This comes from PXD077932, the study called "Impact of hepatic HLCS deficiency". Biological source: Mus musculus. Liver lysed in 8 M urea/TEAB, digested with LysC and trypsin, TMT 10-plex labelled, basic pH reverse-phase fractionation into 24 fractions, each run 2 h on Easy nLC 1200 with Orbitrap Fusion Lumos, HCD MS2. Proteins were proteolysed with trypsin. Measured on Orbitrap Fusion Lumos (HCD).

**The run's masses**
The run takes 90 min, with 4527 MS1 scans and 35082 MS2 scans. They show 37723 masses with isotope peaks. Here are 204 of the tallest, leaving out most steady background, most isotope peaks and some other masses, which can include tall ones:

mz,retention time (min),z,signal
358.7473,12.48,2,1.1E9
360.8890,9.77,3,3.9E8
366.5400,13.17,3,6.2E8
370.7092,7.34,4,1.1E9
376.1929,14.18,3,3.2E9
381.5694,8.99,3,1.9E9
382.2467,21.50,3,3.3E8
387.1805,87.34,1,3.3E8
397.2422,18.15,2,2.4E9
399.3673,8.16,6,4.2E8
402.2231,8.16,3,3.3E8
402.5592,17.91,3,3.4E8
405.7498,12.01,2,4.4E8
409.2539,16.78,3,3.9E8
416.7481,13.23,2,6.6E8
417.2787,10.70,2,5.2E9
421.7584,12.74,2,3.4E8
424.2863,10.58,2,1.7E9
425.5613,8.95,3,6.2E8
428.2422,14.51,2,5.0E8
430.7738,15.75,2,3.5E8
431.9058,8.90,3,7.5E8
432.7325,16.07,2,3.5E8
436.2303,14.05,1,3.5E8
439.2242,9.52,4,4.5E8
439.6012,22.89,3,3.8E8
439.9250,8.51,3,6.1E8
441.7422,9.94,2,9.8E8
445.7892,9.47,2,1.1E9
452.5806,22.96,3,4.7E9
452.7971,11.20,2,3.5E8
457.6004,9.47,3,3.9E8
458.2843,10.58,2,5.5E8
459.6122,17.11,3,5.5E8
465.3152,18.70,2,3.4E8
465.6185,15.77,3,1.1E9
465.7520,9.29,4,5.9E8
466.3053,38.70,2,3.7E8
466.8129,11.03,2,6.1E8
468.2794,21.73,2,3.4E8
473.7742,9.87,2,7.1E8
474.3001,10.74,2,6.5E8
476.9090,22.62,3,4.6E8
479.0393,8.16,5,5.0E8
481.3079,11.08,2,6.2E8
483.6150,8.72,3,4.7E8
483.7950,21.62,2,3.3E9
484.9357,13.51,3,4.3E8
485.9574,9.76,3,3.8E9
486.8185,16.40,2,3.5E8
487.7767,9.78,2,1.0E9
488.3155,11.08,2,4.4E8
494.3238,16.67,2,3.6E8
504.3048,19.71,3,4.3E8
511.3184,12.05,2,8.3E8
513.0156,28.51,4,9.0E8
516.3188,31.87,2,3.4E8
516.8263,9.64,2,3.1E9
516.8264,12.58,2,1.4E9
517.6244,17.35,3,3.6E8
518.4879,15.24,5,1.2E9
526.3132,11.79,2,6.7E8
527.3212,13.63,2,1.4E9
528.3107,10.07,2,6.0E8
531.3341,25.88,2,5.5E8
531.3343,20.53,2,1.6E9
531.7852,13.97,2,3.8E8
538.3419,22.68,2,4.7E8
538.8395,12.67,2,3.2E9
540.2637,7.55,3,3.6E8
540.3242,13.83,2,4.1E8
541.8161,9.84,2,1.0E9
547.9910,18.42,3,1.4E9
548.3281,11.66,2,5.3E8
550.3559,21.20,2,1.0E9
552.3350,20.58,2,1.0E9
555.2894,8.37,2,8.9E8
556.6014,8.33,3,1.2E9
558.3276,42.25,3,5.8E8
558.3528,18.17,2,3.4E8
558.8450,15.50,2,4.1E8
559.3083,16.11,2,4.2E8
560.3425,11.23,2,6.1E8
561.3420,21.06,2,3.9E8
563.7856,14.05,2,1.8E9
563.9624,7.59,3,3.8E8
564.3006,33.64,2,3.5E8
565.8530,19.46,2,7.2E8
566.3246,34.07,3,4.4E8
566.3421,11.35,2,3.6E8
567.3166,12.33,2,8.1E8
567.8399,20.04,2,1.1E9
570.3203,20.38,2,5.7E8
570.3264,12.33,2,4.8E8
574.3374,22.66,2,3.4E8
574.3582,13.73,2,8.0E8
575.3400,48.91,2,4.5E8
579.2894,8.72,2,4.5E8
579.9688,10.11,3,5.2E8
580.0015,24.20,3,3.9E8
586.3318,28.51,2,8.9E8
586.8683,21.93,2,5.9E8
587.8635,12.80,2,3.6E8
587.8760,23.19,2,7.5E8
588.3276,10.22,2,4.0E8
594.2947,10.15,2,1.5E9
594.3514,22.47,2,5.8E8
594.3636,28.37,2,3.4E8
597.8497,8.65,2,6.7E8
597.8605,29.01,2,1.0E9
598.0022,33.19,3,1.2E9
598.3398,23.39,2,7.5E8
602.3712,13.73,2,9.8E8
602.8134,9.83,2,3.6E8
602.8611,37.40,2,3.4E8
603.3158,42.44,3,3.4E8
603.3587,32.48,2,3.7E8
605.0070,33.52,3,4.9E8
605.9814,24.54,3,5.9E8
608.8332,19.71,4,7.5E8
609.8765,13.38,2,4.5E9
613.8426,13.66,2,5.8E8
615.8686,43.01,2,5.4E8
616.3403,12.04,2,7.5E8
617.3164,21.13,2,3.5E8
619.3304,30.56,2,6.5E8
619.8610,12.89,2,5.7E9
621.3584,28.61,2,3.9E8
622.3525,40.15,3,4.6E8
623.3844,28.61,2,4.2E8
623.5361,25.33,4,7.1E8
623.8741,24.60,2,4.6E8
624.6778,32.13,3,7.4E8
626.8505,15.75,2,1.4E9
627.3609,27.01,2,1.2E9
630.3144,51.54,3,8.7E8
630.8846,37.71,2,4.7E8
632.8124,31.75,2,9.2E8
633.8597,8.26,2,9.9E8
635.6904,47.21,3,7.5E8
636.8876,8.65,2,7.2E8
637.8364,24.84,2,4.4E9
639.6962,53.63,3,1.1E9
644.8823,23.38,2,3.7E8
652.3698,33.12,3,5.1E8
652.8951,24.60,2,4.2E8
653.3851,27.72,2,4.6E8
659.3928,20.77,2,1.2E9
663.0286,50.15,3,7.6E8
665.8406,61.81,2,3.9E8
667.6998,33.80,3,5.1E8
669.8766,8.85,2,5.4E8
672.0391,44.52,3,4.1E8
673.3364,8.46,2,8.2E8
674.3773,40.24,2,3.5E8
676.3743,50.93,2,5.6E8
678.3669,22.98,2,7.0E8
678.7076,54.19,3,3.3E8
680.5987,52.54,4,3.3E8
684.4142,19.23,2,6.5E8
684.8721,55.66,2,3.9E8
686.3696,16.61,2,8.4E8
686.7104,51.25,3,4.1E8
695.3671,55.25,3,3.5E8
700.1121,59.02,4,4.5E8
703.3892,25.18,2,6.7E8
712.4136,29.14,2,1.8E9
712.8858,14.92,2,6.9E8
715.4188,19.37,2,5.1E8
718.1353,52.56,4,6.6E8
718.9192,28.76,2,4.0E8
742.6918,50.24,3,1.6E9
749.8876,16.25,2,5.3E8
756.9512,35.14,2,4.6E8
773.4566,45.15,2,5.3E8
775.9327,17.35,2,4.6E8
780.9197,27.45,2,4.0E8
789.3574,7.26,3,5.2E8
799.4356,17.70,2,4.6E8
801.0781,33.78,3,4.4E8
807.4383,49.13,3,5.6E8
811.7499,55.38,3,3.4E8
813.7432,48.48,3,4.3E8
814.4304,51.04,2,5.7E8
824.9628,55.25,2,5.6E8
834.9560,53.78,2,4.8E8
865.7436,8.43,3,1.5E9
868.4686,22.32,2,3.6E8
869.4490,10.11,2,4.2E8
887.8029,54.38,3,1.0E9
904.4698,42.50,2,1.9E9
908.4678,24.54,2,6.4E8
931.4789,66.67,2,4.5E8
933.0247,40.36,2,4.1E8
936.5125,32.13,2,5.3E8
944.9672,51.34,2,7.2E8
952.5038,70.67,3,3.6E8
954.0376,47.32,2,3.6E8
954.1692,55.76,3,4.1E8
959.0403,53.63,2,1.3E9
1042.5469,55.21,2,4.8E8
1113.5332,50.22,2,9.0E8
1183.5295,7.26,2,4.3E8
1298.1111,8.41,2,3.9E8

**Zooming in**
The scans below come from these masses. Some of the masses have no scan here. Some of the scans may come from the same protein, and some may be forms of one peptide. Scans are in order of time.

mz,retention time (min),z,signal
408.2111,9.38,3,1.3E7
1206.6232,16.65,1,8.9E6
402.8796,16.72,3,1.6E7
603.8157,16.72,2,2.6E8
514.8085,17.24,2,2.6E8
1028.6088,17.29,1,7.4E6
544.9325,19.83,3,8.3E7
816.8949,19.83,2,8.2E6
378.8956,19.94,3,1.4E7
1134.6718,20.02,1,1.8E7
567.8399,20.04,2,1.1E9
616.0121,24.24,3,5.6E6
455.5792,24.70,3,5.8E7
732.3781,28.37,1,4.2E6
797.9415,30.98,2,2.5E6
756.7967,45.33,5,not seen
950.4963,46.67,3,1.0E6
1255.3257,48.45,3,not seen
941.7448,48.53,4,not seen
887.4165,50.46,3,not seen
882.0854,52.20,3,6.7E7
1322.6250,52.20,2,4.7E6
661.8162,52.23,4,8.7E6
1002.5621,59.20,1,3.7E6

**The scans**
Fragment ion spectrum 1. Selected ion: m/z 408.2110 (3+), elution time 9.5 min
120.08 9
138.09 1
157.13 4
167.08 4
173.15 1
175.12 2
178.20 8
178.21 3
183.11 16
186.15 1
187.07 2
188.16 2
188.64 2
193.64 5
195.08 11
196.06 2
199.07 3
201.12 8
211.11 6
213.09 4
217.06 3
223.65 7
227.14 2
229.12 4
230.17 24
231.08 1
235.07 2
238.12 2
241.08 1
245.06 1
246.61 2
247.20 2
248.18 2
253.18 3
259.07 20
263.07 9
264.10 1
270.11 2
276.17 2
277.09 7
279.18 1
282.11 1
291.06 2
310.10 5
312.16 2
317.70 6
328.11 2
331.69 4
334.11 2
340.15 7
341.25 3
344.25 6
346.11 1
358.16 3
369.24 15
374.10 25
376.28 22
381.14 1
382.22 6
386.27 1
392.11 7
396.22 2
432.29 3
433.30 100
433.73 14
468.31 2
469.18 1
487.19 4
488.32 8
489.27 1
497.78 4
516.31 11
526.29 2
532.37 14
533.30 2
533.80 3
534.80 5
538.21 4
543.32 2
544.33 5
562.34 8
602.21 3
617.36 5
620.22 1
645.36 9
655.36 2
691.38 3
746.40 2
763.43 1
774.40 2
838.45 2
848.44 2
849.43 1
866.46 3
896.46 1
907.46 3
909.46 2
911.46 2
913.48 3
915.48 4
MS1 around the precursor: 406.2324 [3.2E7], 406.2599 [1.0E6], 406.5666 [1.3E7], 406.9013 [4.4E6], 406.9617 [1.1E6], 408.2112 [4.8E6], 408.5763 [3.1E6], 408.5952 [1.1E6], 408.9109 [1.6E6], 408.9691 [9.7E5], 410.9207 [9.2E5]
Candidates:
* EVEM(+15.99)DAVGK(+229.16), very strong
Source protein: Carbamoyl-phosphate synthase [ammonia], mitochondrial (Cps1, Q8C196)
Fragment matches: y1 376.28, y1 2+ 188.64, y2 433.30, y3 532.37, b2 229.12, b3 358.16, b5 620.22, y6-NH3 848.44, b2-H2O 211.11, b3-H2O 340.15, b4-H2O 487.19, b5-H2O 602.21, a2 201.12, int(M(+15.99)DA) 334.11, int(EM(+15.99)D-H2O) 374.10, int(EM(+15.99)D) 392.11, cleaved tag 230.17

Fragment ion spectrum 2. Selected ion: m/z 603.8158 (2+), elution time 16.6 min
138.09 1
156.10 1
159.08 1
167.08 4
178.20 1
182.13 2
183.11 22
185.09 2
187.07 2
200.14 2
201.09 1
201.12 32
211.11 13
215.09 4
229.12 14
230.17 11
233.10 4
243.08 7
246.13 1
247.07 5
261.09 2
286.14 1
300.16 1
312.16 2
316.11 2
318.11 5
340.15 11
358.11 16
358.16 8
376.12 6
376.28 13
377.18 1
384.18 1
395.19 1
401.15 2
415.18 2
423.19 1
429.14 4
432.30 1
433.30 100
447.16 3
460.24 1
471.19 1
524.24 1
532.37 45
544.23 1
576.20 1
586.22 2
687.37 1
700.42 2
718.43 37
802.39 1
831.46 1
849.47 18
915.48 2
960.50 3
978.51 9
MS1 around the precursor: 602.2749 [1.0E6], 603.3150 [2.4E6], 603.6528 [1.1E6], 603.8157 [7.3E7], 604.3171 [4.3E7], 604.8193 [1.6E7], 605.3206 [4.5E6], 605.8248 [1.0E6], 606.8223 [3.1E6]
Against scan 1, this peptide measures about 15.99 Da lighter. The peaks in common include that scan's b2, b3, y1, y2 and y3.
Candidates:
* EVEMDAVGK(+229.16), very strong
Source protein: Carbamoyl-phosphate synthase [ammonia], mitochondrial (Cps1, Q8C196)
Fragment matches: y1 376.28, y2 433.30, y3 532.37, y5 718.43, y6 849.47, y7 978.51, b2 229.12, b3 358.16, y5-H2O 700.42, y6-H2O 831.46, y7-H2O 960.50, b2-H2O 211.11, b3-H2O 340.15, b4-H2O 471.19, b5-H2O 586.22, a2 201.12, int(DA-CO) 159.08, int(DA) 187.07, int(EM-CO) 233.10, int(EM-H2O) 243.08, int(MD) 247.07, int(EM) 261.09, int(DAV) 286.14, int(MDA) 318.11, int(EMD-H2O) 358.11, int(EMD) 376.12, int(EMDA) 447.16, cleaved tag 230.17

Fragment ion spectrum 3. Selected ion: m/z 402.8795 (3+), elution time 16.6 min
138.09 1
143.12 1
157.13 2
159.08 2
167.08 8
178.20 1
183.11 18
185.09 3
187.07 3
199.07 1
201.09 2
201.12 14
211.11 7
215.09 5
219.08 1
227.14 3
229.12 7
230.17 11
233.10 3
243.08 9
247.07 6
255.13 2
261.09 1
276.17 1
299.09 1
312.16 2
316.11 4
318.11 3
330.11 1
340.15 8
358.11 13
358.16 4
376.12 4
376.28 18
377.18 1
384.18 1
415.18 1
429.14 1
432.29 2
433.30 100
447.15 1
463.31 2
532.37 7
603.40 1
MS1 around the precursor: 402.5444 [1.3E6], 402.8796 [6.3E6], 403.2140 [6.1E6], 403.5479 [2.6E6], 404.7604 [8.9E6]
The same neutral mass as scan 2, in a different charge state and at about the same time. Recurring here: scan 2's b2, b3, y1, y2 and y3.
Candidates:
* EVEMDAVGK(+229.16), very strong
Source protein: Carbamoyl-phosphate synthase [ammonia], mitochondrial (Cps1, Q8C196)
Fragment matches: y1 376.28, y2 433.30, y3 532.37, y4 603.40, b2 229.12, b3 358.16, b2-H2O 211.11, b3-H2O 340.15, a2 201.12, int(DA-CO) 159.08, int(DA) 187.07, int(MD-CO) 219.08, int(EM-CO) 233.10, int(EM-H2O) 243.08, int(MD) 247.07, int(EM) 261.09, int(MDA) 318.11, int(EMD-H2O) 358.11, int(EMD) 376.12, int(EMDA) 447.15, cleaved tag 230.17

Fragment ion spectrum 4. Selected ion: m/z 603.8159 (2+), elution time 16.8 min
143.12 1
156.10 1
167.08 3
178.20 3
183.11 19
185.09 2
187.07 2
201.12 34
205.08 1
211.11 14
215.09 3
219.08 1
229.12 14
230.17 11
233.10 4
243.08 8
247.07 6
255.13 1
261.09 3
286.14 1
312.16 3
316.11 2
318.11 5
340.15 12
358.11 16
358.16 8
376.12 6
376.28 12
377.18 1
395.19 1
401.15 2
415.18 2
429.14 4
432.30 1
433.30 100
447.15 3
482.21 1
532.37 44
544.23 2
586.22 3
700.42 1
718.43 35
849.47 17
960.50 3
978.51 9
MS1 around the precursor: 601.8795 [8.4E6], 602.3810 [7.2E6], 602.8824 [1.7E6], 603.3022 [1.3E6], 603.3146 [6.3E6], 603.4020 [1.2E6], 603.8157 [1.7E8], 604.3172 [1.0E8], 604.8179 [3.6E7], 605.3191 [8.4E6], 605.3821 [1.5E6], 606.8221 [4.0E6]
Same precursor as scan 2 and at about the same time. The peaks in common include scan 2's b2, b3, y1, y2, y3, y5, y6 and y7.
Candidates:
* EVEMDAVGK(+229.16), very strong
Source protein: Carbamoyl-phosphate synthase [ammonia], mitochondrial (Cps1, Q8C196)
Fragment matches: y1 376.28, y2 433.30, y3 532.37, y5 718.43, y6 849.47, y7 978.51, b2 229.12, b3 358.16, y5-H2O 700.42, y7-H2O 960.50, b2-H2O 211.11, b3-H2O 340.15, b5-H2O 586.22, a2 201.12, int(DA) 187.07, int(MD-CO) 219.08, int(EM-CO) 233.10, int(EM-H2O) 243.08, int(MD) 247.07, int(EM) 261.09, int(DAV) 286.14, int(MDA) 318.11, int(EMD-H2O) 358.11, int(EMD) 376.12, int(EMDA) 447.15, cleaved tag 230.17

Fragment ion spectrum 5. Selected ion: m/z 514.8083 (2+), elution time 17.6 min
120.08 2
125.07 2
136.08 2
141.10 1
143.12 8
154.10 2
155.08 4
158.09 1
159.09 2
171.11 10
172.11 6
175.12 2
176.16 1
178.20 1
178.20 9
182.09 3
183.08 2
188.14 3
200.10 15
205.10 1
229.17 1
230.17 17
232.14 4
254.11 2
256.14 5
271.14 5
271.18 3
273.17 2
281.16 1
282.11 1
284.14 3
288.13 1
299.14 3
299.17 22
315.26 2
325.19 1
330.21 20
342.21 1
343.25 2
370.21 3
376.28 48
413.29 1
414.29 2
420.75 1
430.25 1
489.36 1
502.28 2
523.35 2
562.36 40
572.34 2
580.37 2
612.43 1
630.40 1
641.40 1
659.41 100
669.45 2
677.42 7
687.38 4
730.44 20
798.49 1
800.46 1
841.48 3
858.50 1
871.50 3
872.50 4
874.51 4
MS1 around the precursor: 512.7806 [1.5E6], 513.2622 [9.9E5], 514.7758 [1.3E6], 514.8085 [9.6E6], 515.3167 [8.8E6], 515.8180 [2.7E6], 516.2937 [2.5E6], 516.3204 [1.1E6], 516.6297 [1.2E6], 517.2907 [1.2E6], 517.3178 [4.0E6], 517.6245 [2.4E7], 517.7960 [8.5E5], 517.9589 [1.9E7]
Candidates:
* VAQAPWK(+229.16), very strong
Source protein: Carbamoyl-phosphate synthase [ammonia], mitochondrial (Cps1, Q8C196)
Fragment matches: y1 376.28, y2 562.36, y3 659.41, y4 730.44, y5 858.50, b2 171.11, b3 299.17, b4 370.21, y3-H2O 641.40, y5-NH3 841.48, b3-H2O 281.16, a2 143.12, a3 271.18, a4 342.21, int(AQ-CO) 172.11, int(AQ) 200.10, int(PW-CO) 256.14, int(AQA) 271.14, int(PW) 284.14, Imm-W 159.09, cleaved tag 230.17

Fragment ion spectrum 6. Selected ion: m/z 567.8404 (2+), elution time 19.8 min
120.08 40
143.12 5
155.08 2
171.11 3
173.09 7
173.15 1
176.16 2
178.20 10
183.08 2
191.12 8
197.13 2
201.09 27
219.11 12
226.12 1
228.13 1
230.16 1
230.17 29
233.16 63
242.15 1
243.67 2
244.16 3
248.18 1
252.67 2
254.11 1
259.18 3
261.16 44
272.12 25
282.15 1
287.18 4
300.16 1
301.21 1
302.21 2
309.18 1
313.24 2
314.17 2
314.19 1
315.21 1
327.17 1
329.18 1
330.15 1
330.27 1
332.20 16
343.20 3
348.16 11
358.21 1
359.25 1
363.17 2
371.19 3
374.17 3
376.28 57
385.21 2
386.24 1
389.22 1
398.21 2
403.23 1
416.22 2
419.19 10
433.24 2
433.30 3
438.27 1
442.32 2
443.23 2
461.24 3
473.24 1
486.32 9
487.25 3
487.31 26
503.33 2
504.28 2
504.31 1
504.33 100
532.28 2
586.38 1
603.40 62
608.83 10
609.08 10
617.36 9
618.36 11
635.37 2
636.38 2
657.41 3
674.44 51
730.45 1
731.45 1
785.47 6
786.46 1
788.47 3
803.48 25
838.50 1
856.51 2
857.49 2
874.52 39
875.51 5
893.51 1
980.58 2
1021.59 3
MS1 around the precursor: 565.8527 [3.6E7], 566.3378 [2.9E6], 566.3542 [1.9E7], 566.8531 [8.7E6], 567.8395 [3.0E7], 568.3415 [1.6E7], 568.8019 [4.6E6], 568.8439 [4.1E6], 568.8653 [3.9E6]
Candidates:
* LFAEAVQK(+229.16), very strong
Source protein: Carbamoyl-phosphate synthase [ammonia], mitochondrial (Cps1, Q8C196)
Fragment matches: y1 376.28, y2 504.33, y3 603.40, y4 674.44, y5 803.48, y6 874.52, y7 1021.59, b2 261.16, b3 332.20, b4 461.24, b5 532.28, y1-NH3 359.25, y2-H2O 486.32, y2-NH3 487.31, y3-NH3 586.38, y4-NH3 657.41, y5-H2O 785.47, y5-NH3 786.46, y6-H2O 856.51, y6-NH3 857.49, b3-H2O 314.19, b4-H2O 443.23, a2 233.16, a4 433.24, a5 504.28, int(AV-CO) 143.12, int(AV) 171.11, int(AE-CO) 173.09, int(AE-H2O) 183.08, int(FA-CO) 191.12, int(AE) 201.09, int(FA) 219.11, int(VQ) 228.13, int(AEA-H2O) 254.11, int(AEA) 272.12, int(EAV-H2O) 282.15, int(EAV) 300.16, int(FAE-H2O) 330.15, int(FAE) 348.16, int(AEAV) 371.19, int(FAEA) 419.19, Imm-F 120.08, cleaved tag 230.17

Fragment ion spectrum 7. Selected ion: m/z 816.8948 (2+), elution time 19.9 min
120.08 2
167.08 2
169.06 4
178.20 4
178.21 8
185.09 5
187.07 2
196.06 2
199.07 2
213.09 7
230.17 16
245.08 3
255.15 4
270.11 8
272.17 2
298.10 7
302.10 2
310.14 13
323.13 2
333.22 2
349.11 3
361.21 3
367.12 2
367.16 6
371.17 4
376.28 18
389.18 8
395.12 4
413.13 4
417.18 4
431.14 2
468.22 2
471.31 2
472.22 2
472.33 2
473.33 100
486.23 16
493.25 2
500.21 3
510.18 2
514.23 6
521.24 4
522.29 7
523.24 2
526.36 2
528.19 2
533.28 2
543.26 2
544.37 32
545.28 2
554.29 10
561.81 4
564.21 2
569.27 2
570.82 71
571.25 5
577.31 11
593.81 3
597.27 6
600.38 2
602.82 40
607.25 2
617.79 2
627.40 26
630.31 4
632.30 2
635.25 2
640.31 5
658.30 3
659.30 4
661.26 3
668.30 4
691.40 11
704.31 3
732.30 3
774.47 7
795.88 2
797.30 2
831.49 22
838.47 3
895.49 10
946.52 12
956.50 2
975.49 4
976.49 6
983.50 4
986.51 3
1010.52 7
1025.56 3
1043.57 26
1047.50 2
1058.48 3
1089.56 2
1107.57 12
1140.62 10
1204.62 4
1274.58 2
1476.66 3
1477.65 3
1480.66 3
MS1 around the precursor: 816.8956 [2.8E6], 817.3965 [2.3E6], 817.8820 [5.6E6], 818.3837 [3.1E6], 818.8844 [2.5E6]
Candidates:
* (+229.16)-MC(+57.02)HPSVDGFTPR, strong
Source protein: Carbamoyl-phosphate synthase [ammonia], mitochondrial (Cps1, Q8C196)
Fragment matches: y2 272.17, y5 577.31, y9 975.49, b1 361.21, b2 521.24, b3 658.30, y2-NH3 255.15, a1 333.22, a2 493.25, a3 630.31, Imm-F 120.08, cleaved tag 230.17

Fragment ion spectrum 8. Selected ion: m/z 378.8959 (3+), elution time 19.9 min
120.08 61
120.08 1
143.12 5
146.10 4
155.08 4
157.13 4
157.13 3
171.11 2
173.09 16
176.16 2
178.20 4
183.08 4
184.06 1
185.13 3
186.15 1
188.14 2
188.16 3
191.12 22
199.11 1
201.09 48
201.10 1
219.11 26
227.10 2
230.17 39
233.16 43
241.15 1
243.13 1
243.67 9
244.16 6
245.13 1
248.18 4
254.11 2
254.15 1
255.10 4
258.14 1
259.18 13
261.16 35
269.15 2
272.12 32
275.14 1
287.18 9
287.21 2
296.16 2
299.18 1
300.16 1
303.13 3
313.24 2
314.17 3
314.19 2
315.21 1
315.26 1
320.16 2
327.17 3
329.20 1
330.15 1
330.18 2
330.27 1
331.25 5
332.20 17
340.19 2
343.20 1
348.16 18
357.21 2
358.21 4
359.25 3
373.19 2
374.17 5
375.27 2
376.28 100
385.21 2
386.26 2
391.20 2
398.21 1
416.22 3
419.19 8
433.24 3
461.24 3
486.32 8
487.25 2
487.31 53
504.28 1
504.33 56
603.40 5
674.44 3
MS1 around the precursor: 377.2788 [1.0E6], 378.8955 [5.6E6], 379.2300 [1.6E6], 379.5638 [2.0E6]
The same neutral mass as scan 6, at another charge and at about the same time. Recurring here: that scan's b2, b3, b4, y1, y2, y3 and y4.
Candidates:
* LFAEAVQK(+229.16), very strong
Source protein: Carbamoyl-phosphate synthase [ammonia], mitochondrial (Cps1, Q8C196)
Fragment matches: y1 376.28, y2 504.33, y3 603.40, y4 674.44, b2 261.16, b3 332.20, b4 461.24, y1-NH3 359.25, y2-H2O 486.32, y2-NH3 487.31, y2-NH3 2+ 244.16, b3-H2O 314.19, a2 233.16, a4 433.24, int(AV-CO) 143.12, int(AV) 171.11, int(AE-CO) 173.09, int(AE-H2O) 183.08, int(FA-CO) 191.12, int(AE) 201.09, int(FA) 219.11, int(AEA-H2O) 254.11, int(AEA) 272.12, int(EAV) 300.16, int(FAE-H2O) 330.15, int(FAE) 348.16, int(FAEA) 419.19, Imm-F 120.08, cleaved tag 230.17

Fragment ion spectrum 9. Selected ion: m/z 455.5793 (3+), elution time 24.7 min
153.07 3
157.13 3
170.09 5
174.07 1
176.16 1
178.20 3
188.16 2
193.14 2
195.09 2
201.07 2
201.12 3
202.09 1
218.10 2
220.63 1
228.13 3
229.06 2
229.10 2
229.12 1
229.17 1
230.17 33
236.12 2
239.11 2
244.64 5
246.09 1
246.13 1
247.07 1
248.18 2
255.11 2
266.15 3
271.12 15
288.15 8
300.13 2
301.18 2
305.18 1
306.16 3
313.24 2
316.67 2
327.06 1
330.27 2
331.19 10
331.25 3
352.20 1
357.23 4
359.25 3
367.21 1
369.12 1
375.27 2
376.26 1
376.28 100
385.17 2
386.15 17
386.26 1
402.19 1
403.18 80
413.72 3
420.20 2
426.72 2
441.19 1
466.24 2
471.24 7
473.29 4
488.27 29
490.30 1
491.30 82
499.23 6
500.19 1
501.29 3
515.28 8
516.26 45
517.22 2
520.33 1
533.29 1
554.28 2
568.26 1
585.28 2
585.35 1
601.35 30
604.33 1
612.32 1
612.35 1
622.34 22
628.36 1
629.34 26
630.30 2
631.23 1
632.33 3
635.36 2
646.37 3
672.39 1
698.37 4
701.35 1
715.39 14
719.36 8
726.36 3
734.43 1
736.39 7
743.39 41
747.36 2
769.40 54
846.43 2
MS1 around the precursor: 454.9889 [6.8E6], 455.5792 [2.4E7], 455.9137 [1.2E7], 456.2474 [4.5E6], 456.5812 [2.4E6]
Candidates:
* MRDILNMDK(+229.16), very strong
Source protein: Carbamoyl-phosphate synthase [ammonia], mitochondrial (Cps1, Q8C196)
Fragment matches: y1 376.28, y2 491.30, y3 622.34, y4 736.39, b2 288.15, b3 403.18, b3 2+ 202.09, b4 516.26, b5 629.34, b6 743.39, y1-NH3 359.25, y2-H2O 473.29, y3-H2O 604.33, y4-NH3 719.36, b2-NH3 271.12, b3-H2O 385.17, b3-NH3 386.15, b4-NH3 499.23, b5-NH3 612.32, b6-NH3 726.36, a4 488.27, a5 601.35, a6 715.39, int(DI-CO) 201.12, int(NM-CO) 218.10, int(LN) 228.13, int(DI) 229.12, int(NM) 246.09, int(MD) 247.07, cleaved tag 230.17

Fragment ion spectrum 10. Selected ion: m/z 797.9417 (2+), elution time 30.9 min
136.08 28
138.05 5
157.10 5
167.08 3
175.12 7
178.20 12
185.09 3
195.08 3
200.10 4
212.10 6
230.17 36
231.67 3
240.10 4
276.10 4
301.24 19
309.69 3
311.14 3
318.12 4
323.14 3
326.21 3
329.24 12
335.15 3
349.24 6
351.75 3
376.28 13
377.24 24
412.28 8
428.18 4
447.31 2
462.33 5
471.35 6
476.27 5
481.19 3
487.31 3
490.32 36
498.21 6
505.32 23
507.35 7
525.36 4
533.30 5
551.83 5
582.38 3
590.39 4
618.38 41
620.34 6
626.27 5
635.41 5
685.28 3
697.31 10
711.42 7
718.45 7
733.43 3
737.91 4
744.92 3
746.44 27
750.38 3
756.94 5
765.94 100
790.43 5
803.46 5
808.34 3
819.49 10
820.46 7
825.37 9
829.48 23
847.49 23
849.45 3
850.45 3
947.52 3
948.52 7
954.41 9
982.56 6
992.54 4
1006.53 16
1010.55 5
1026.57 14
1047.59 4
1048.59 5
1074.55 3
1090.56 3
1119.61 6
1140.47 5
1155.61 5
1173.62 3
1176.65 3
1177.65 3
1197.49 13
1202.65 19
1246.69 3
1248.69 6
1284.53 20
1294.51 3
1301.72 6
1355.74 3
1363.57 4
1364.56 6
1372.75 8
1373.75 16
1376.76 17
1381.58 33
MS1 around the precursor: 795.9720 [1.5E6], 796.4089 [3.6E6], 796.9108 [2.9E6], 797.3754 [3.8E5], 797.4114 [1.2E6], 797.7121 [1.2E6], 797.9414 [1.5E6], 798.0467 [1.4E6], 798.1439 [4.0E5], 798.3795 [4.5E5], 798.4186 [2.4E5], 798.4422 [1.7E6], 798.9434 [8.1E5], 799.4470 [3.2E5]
Candidates:
* (+229.16)-VM(+15.99)IGESIDEK(+229.16), strong
Source protein: Carbamoyl-phosphate synthase [ammonia], mitochondrial (Cps1, Q8C196)
Fragment matches: y1 376.28, y2 505.32, y3 620.34, y4 733.43, y5 820.46, y7 1006.53, y8 1119.61, b1 329.24, b2 476.27, b8 1090.56, y2-H2O 487.31, y9-CH4SO 1202.65, b2-CH4SO 412.28, b3-CH4SO 525.36, b4-CH4SO 582.38, b5-CH4SO 711.42, b8-CH4SO 1026.57, b9-CH4SO 1155.61, a1 301.24, prec-CH4SO 2+ 765.94, cleaved tag 230.17

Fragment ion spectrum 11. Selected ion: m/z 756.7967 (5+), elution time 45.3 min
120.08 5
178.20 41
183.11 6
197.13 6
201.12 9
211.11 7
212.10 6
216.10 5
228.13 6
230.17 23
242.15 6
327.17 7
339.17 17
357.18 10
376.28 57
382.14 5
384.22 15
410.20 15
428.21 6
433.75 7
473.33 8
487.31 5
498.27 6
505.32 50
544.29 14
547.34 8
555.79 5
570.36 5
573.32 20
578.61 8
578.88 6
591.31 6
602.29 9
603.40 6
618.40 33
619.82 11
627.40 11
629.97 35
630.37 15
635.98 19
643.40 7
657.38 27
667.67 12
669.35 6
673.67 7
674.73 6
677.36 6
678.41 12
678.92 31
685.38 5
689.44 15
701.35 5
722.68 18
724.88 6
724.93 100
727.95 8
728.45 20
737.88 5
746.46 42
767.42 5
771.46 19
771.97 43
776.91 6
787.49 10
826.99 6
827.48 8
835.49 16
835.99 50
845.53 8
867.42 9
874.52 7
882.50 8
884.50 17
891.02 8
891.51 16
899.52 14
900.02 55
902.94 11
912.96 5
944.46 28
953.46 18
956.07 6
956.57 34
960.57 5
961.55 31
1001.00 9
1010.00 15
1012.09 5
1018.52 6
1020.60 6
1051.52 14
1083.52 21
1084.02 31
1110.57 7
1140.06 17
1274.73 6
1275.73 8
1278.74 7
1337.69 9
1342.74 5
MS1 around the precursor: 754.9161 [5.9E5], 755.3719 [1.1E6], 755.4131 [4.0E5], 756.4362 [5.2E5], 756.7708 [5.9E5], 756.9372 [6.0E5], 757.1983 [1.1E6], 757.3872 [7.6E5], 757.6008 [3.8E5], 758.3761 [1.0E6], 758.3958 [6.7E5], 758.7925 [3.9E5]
Candidates:
* (+229.16)-AISEHVEDAGVHSGDATLM(+15.99)LPTQTISQGAIEK(+229.16), very strong
Source protein: Carbamoyl-phosphate synthase [ammonia], mitochondrial (Cps1, Q8C196)
Fragment matches: y1 376.28, y2 505.32, y3 618.40, y4 689.44, y5 746.46, y6 874.52, y7 961.55, b4 630.37, b5 767.42, b5 2+ 384.22, b6 2+ 433.75, b7 2+ 498.27, b8 1110.57, b8 2+ 555.79, b9 2+ 591.31, b10 2+ 619.82, b11 1337.69, b11 2+ 669.35, b12 2+ 737.88, b15 2+ 867.42, b15 3+ 578.61, b16 2+ 902.94, b16 3+ 602.29, b17 2+ 953.46, b17 3+ 635.98, b18 2+ 1010.00, b18 3+ 673.67, b19 2+ 1083.52, b19 3+ 722.68, b20 2+ 1140.06, y2-H2O 487.31, y5-H2O 728.45, b17-H2O 2+ 944.46, b18-H2O 2+ 1001.00, a3 473.33, int(AGV) 228.13, int(GAI) 242.15, int(PTQ) 327.17, int(PTQT) 428.21, cleaved tag 230.17, b19 2+ isotope 1084.02

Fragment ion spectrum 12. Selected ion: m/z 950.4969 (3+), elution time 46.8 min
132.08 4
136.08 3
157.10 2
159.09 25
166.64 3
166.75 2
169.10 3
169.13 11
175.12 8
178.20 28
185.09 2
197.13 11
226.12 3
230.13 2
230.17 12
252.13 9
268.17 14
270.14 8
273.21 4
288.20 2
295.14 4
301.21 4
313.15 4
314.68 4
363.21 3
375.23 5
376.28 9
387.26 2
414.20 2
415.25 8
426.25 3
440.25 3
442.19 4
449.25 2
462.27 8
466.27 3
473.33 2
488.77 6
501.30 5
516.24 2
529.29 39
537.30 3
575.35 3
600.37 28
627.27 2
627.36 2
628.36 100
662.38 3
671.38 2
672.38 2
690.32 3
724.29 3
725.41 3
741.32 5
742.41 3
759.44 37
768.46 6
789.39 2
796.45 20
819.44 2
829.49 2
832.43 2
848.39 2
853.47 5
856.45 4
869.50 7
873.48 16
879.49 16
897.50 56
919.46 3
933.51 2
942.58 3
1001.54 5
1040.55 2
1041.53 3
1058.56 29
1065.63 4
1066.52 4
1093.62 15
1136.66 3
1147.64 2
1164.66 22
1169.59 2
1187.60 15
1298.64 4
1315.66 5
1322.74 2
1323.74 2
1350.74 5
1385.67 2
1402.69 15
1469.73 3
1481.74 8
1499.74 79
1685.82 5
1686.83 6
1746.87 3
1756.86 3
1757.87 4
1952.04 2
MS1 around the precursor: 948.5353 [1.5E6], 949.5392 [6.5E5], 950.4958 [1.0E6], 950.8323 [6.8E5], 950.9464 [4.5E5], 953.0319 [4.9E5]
Candidates:
* (+229.16)-ANNVPATPVAWPSQEGQNPSLSSIR, very strong
Source protein: Carbamoyl-phosphate synthase [ammonia], mitochondrial (Cps1, Q8C196)
Fragment matches: y1 175.12, y2 288.20, y3 375.23, y4 462.27, y5 575.35, y6 662.38, y7 759.44, y8 873.48, y9 1001.54, y10 1058.56, y11 1187.60, y12 1315.66, y13 1402.69, y14 1499.74, y15 1685.82, y16 1756.86, b1 301.21, b2 415.25, b3 529.29, b4 628.36, b5 725.41, b6 796.45, b7 897.50, b9 1093.62, b10 1164.66, b11 1350.74, y7-NH3 742.41, y8-NH3 856.45, y10-H2O 1040.55, y10-NH3 1041.53, y11-H2O 1169.59, y12-NH3 1298.64, y13-NH3 1385.67, y14-H2O 1481.74, y17-H2O 2+ 919.46, b7-H2O 879.49, b10-NH3 1147.64, a1 273.21, a2 387.26, a3 501.30, a4 600.37, a6 768.46, a7 869.50, a9 1065.63, a10 1136.66, a11 1322.74, int(PS-CO) 157.10, int(PA) 169.10, int(VP-CO) 169.13, int(PS) 185.09, int(VP) 197.13, int(PAT-H2O) 252.13, int(VPA) 268.17, int(PAT) 270.14, int(PSQ-H2O) 295.14, int(PSQ) 313.15, int(PSQE) 442.19, int(PATPV) 466.27, int(PATPVA) 537.30, int(PSQEGQ) 627.27, Imm-W 159.09, cleaved tag 230.17, a11 isotope 1323.74, y15 isotope 1686.83, y16 isotope 1757.87

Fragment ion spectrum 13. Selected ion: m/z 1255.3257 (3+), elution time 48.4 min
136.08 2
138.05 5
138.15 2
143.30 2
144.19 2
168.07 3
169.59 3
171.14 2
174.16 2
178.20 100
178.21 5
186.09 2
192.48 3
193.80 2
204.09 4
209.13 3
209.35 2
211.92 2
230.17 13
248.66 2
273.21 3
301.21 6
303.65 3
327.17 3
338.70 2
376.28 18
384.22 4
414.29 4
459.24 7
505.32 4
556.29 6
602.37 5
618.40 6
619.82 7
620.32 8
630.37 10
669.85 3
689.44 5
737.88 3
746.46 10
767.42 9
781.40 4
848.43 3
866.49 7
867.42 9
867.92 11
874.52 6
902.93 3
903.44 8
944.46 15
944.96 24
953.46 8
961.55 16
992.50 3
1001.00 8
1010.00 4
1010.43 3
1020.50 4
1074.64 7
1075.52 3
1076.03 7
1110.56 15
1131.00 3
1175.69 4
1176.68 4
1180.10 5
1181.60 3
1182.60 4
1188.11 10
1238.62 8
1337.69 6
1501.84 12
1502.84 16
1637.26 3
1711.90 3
Against scan 11, this peptide measures about 15.99 Da lighter. Shared peaks include that scan's b18 2+, y1, y2, y3, y4, y5, y6 and y7. Shifted by that mass, divided by the ion's charge: scan 11's b19 2+ to 1075.52.
Candidates:
* (+229.16)-AISEHVEDAGVHSGDATLMLPTQTISQGAIEK(+229.16), very strong
Source protein: Carbamoyl-phosphate synthase [ammonia], mitochondrial (Cps1, Q8C196)
Fragment matches: y1 376.28, y2 505.32, y3 618.40, y4 689.44, y5 746.46, y6 874.52, y7 961.55, y8 1074.64, y9 1175.69, y12 1501.84, b1 301.21, b2 414.29, b4 630.37, b5 767.42, b5 2+ 384.22, b6 866.49, b8 1110.56, b9 1181.60, b10 1238.62, b10 2+ 619.82, b11 1337.69, b12 2+ 737.88, b13 2+ 781.40, b15 2+ 867.42, b16 2+ 902.93, b17 2+ 953.46, b18 2+ 1010.00, b19 2+ 1075.52, b17-H2O 2+ 944.46, b18-H2O 2+ 1001.00, a1 273.21, a4 602.37, int(QG) 186.09, int(PTQ) 327.17, cleaved tag 230.17, b10 2+ isotope 620.32, b15 2+ isotope 867.92, b17-H2O 2+ isotope 944.96, b19 2+ isotope 1076.03, y9 isotope 1176.68, b9 isotope 1182.60, y12 isotope 1502.84

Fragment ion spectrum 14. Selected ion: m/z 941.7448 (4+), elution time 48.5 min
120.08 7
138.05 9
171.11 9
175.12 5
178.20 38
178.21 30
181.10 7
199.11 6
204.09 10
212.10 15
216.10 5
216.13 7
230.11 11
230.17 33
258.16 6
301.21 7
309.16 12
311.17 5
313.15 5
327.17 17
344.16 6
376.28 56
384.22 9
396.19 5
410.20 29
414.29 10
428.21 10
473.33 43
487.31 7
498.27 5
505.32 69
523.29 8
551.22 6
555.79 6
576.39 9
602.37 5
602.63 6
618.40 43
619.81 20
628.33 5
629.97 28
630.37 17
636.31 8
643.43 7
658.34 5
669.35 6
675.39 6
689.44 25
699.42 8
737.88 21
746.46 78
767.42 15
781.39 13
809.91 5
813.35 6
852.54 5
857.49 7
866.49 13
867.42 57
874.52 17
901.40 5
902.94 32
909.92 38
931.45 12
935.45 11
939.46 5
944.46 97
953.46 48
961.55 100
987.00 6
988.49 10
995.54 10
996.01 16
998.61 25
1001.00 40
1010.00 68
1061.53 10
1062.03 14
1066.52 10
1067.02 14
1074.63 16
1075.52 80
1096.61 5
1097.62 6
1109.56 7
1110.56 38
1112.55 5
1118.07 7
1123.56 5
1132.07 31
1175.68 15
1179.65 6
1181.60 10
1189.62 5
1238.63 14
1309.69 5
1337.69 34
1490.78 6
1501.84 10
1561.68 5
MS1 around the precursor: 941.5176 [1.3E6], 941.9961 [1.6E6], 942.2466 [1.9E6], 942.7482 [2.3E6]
Same neutral mass as scan 13, in a different charge state and at about the same time. Recurring here: that scan's y3, y4, y5, y6, y7, y8, y9 and y12.
Candidates:
* (+229.16)-AISEHVEDAGVHSGDATLMLPTQTISQGAIEK(+229.16), very strong
Source protein: Carbamoyl-phosphate synthase [ammonia], mitochondrial (Cps1, Q8C196)
Fragment matches: y1 376.28, y2 505.32, y3 618.40, y4 689.44, y5 746.46, y6 874.52, y7 961.55, y8 1074.63, y9 1175.68, y12 1501.84, b1 301.21, b2 414.29, b4 630.37, b5 767.42, b5 2+ 384.22, b6 866.49, b7 995.54, b7 2+ 498.27, b8 1110.56, b8 2+ 555.79, b9 1181.60, b10 1238.63, b10 2+ 619.81, b11 1337.69, b11 2+ 669.35, b12 2+ 737.88, b13 2+ 781.39, b14 2+ 809.91, b15 2+ 867.42, b16 2+ 902.94, b17 2+ 953.46, b18 2+ 1010.00, b19 2+ 1075.52, b20 2+ 1132.07, y2-H2O 487.31, y6-NH3 857.49, b17-H2O 2+ 944.46, b18-H2O 2+ 1001.00, b19-H2O 2+ 1066.52, a3 473.33, a4 602.37, a11 1309.69, int(PT-CO) 171.11, int(PT-H2O) 181.10, int(PT) 199.11, int(TQ-H2O) 212.10, int(SQ) 216.10, int(TQ) 230.11, int(PTQ-H2O) 309.16, int(PTQ) 327.17, int(SQGA) 344.16, int(PTQT) 428.21, int(PTQTIS) 628.33, cleaved tag 230.17, b19-H2O 2+ isotope 1067.02

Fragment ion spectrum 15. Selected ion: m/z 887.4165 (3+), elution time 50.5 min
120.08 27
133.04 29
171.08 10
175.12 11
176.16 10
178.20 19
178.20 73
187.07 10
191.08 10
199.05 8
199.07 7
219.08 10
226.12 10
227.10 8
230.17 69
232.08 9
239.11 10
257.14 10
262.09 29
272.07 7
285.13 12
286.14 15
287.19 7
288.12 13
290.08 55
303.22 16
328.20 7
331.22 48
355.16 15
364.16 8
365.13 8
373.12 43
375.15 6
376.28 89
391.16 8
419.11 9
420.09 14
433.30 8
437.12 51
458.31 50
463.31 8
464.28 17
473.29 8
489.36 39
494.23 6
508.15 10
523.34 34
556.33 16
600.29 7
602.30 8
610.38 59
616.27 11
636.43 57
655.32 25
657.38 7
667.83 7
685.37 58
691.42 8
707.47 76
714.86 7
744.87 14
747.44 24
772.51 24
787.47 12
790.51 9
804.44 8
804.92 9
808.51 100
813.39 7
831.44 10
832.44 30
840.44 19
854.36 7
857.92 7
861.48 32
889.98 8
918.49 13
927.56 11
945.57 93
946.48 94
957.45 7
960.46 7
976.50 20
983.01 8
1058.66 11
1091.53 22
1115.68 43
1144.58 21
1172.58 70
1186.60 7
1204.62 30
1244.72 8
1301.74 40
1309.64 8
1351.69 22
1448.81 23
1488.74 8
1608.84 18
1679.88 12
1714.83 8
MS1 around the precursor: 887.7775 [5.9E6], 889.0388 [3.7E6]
Candidates:
* C(+57.02)EM(+15.99)ASTGEVAC(+57.02)FGEGIHTAFLK(+229.16), very strong
Source protein: Carbamoyl-phosphate synthase [ammonia], mitochondrial (Cps1, Q8C196)
Fragment matches: y1 376.28, y2 489.36, y3 636.43, y4 707.47, y5 808.51, y6 945.57, y6 2+ 473.29, y7 1058.66, y8 1115.68, y9 1244.72, y10 1301.74, y11 1448.81, y12 1608.84, y12 2+ 804.92, y13 1679.88, y13 2+ 840.44, y14 2+ 889.98, y16 2+ 983.01, b2 290.08, b3 437.12, b4 508.15, y5-H2O 790.51, y6-H2O 927.56, y6-H2O 2+ 464.28, y13-H2O 2+ 831.44, b2-H2O 272.07, b3-CH4SO 373.12, b3-H2O 419.11, a1 133.04, a2 262.09, int(GE) 187.07, int(M(+15.99)A-CO) 191.08, int(M(+15.99)A) 219.08, int(AC(+57.02)) 232.08, int(HT) 239.11, int(GEV) 286.14, int(TGE) 288.12, int(C(+57.02)FG) 365.13, int(STGE) 375.15, int(FGEG) 391.16, Imm-F 120.08, cleaved tag 230.17

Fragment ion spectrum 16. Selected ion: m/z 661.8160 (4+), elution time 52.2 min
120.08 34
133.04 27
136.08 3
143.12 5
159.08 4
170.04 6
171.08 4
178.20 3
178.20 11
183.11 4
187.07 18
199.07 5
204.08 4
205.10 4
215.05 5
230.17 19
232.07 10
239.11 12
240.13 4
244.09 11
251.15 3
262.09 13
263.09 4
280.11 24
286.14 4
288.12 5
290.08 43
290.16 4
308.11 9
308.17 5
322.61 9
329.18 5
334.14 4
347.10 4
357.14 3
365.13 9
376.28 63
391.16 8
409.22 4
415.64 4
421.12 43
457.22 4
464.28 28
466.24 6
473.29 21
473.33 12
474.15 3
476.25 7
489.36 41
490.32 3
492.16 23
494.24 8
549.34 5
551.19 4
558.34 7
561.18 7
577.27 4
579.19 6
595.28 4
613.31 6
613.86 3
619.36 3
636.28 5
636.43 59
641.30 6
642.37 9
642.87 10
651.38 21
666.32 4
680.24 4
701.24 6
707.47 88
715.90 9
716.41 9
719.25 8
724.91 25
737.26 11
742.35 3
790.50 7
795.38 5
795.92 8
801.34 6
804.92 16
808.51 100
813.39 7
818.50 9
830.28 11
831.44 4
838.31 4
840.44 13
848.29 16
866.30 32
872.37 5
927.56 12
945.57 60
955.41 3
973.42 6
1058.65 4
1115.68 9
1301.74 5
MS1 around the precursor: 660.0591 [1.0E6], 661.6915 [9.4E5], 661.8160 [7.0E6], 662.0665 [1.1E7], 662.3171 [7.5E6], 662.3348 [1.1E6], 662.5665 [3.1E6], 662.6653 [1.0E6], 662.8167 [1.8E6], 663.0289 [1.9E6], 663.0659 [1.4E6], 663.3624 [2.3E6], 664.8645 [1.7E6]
Against scan 15, the neutral mass is about 15.99 Da lighter. Recurring here: that scan's y5, y6, y6 2+, y7, y8, y10, y12 2+ and y13 2+. Moved by the same mass: that scan's b3 to 421.12, b4 to 492.16.
Candidates:
* C(+57.02)EMASTGEVAC(+57.02)FGEGIHTAFLK(+229.16), very strong
Source protein: Carbamoyl-phosphate synthase [ammonia], mitochondrial (Cps1, Q8C196)
Fragment matches: y1 376.28, y2 489.36, y3 636.43, y4 707.47, y5 808.51, y6 945.57, y6 2+ 473.29, y7 1058.65, y8 1115.68, y8 2+ 558.34, y10 1301.74, y10 2+ 651.38, y11 2+ 724.91, y12 2+ 804.92, y13 2+ 840.44, b2 290.08, b3 421.12, b4 492.16, b5 579.19, b6 680.24, b7 737.26, b8 866.30, y5-H2O 790.50, y6-H2O 927.56, y6-H2O 2+ 464.28, y8-H2O 2+ 549.34, y9-H2O 2+ 613.86, y10-H2O 2+ 642.37, y11-H2O 2+ 715.90, y12-H2O 2+ 795.92, y13-H2O 2+ 831.44, b4-H2O 474.15, b5-H2O 561.18, b7-H2O 719.25, b8-H2O 848.29, a1 133.04, a2 262.09, a5 551.19, a8 838.31, int(AS) 159.08, int(GE) 187.07, int(AC(+57.02)-CO) 204.08, int(FG) 205.10, int(AC(+57.02)) 232.07, int(HT) 239.11, int(GEG) 244.09, int(IH) 251.15, int(C(+57.02)F-CO) 280.11, int(GEV) 286.14, int(TGE) 288.12, int(C(+57.02)F) 308.11, int(GIH) 308.17, int(FGE) 334.14, int(C(+57.02)FG) 365.13, int(MAST) 391.16, int(GIHT) 409.22, int(HTAF) 457.22, Imm-F 120.08, cleaved tag 230.17, y10-H2O 2+ isotope 642.87, y11-H2O 2+ isotope 716.41

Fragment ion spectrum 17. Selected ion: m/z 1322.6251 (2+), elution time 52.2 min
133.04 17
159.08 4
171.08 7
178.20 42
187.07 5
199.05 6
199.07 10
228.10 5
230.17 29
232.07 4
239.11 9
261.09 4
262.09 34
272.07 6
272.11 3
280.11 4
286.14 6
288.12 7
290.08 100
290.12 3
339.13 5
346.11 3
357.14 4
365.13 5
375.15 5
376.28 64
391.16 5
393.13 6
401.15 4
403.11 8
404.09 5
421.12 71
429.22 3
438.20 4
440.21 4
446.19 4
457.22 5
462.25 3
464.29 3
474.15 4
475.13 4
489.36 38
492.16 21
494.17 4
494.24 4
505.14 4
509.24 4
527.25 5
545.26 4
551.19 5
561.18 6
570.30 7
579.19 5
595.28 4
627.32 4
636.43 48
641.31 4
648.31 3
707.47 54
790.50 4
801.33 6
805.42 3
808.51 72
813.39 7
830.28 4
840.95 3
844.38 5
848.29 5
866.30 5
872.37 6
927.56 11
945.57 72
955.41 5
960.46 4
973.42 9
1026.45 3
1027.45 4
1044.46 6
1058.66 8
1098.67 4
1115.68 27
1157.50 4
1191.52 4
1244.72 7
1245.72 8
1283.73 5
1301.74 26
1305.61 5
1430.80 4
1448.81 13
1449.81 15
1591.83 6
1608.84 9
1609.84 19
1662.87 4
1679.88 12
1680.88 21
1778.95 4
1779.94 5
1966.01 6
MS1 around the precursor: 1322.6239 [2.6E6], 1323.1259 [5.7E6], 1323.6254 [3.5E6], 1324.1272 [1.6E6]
Same neutral mass as scan 16, in a different charge state and at about the same time. Shared peaks include scan 16's y2, y3, y4, y5, y6, y7, y8 and y10.
Candidates:
* C(+57.02)EMASTGEVAC(+57.02)FGEGIHTAFLK(+229.16), very strong
Source protein: Carbamoyl-phosphate synthase [ammonia], mitochondrial (Cps1, Q8C196)
Fragment matches: y1 376.28, y2 489.36, y3 636.43, y4 707.47, y5 808.51, y6 945.57, y7 1058.66, y8 1115.68, y9 1244.72, y10 1301.74, y11 1448.81, y12 1608.84, y13 1679.88, y14 1778.95, b2 290.08, b3 421.12, b4 492.16, b5 579.19, b8 866.30, y5-H2O 790.50, y6-H2O 927.56, y10-H2O 1283.73, y11-H2O 1430.80, y12-NH3 1591.83, b2-H2O 272.07, b3-H2O 403.11, b4-H2O 474.15, b5-H2O 561.18, b8-H2O 848.29, a1 133.04, a2 262.09, a3 393.13, a5 551.19, int(AS) 159.08, int(GE) 187.07, int(AC(+57.02)) 232.07, int(HT) 239.11, int(EM) 261.09, int(MAS-H2O) 272.11, int(GEV) 286.14, int(TGE) 288.12, int(MAS) 290.12, int(C(+57.02)FG) 365.13, int(STGE) 375.15, int(MAST) 391.16, int(HTAF) 457.22, int(C(+57.02)FGE) 494.17, cleaved tag 230.17, y9 isotope 1245.72, y11 isotope 1449.81, y13 isotope 1680.88, y14 isotope 1779.94

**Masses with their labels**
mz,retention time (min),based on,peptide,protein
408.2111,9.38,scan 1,EVEM(+15.99)DAVGK(+229.16),Cps1
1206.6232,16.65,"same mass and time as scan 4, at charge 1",EVEMDAVGK(+229.16),Cps1
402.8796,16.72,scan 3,EVEMDAVGK(+229.16),Cps1
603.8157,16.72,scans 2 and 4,EVEMDAVGK(+229.16),Cps1
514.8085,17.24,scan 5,VAQAPWK(+229.16),Cps1
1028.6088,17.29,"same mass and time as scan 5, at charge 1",VAQAPWK(+229.16),Cps1
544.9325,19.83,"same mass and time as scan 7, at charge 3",(+229.16)-MC(+57.02)HPSVDGFTPR,Cps1
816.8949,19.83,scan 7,(+229.16)-MC(+57.02)HPSVDGFTPR,Cps1
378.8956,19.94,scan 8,LFAEAVQK(+229.16),Cps1
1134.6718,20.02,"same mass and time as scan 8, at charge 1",LFAEAVQK(+229.16),Cps1
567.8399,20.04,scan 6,LFAEAVQK(+229.16),Cps1
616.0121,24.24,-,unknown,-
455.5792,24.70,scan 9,MRDILNMDK(+229.16),Cps1
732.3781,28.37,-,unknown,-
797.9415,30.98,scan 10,(+229.16)-VM(+15.99)IGESIDEK(+229.16),Cps1
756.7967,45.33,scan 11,(+229.16)-AISEHVEDAGVHSGDATLM(+15.99)LPTQTISQGAIEK(+229.16),Cps1
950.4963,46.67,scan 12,(+229.16)-ANNVPATPVAWPSQEGQNPSLSSIR,Cps1
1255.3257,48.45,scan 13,(+229.16)-AISEHVEDAGVHSGDATLMLPTQTISQGAIEK(+229.16),Cps1
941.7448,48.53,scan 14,(+229.16)-AISEHVEDAGVHSGDATLMLPTQTISQGAIEK(+229.16),Cps1
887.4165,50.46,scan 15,C(+57.02)EM(+15.99)ASTGEVAC(+57.02)FGEGIHTAFLK(+229.16),Cps1
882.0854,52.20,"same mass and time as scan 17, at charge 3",C(+57.02)EMASTGEVAC(+57.02)FGEGIHTAFLK(+229.16),Cps1
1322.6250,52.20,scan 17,C(+57.02)EMASTGEVAC(+57.02)FGEGIHTAFLK(+229.16),Cps1
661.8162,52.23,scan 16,C(+57.02)EMASTGEVAC(+57.02)FGEGIHTAFLK(+229.16),Cps1
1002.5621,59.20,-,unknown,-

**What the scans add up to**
- Scans 1, 2, 3, 4, 5, 6, 7, 8, 9, 10, 11, 12, 13, 14, 15, 16 and 17: 9 peptides of Carbamoyl-phosphate synthase [ammonia], mitochondrial (Cps1, Q8C196). These scans cover residues 815-826, 881-889, 1101-1107, 1175-1183, 1191-1222, 1282-1291, 1327-1348, 1400-1424 and 1472-1479 of its 1500 residues.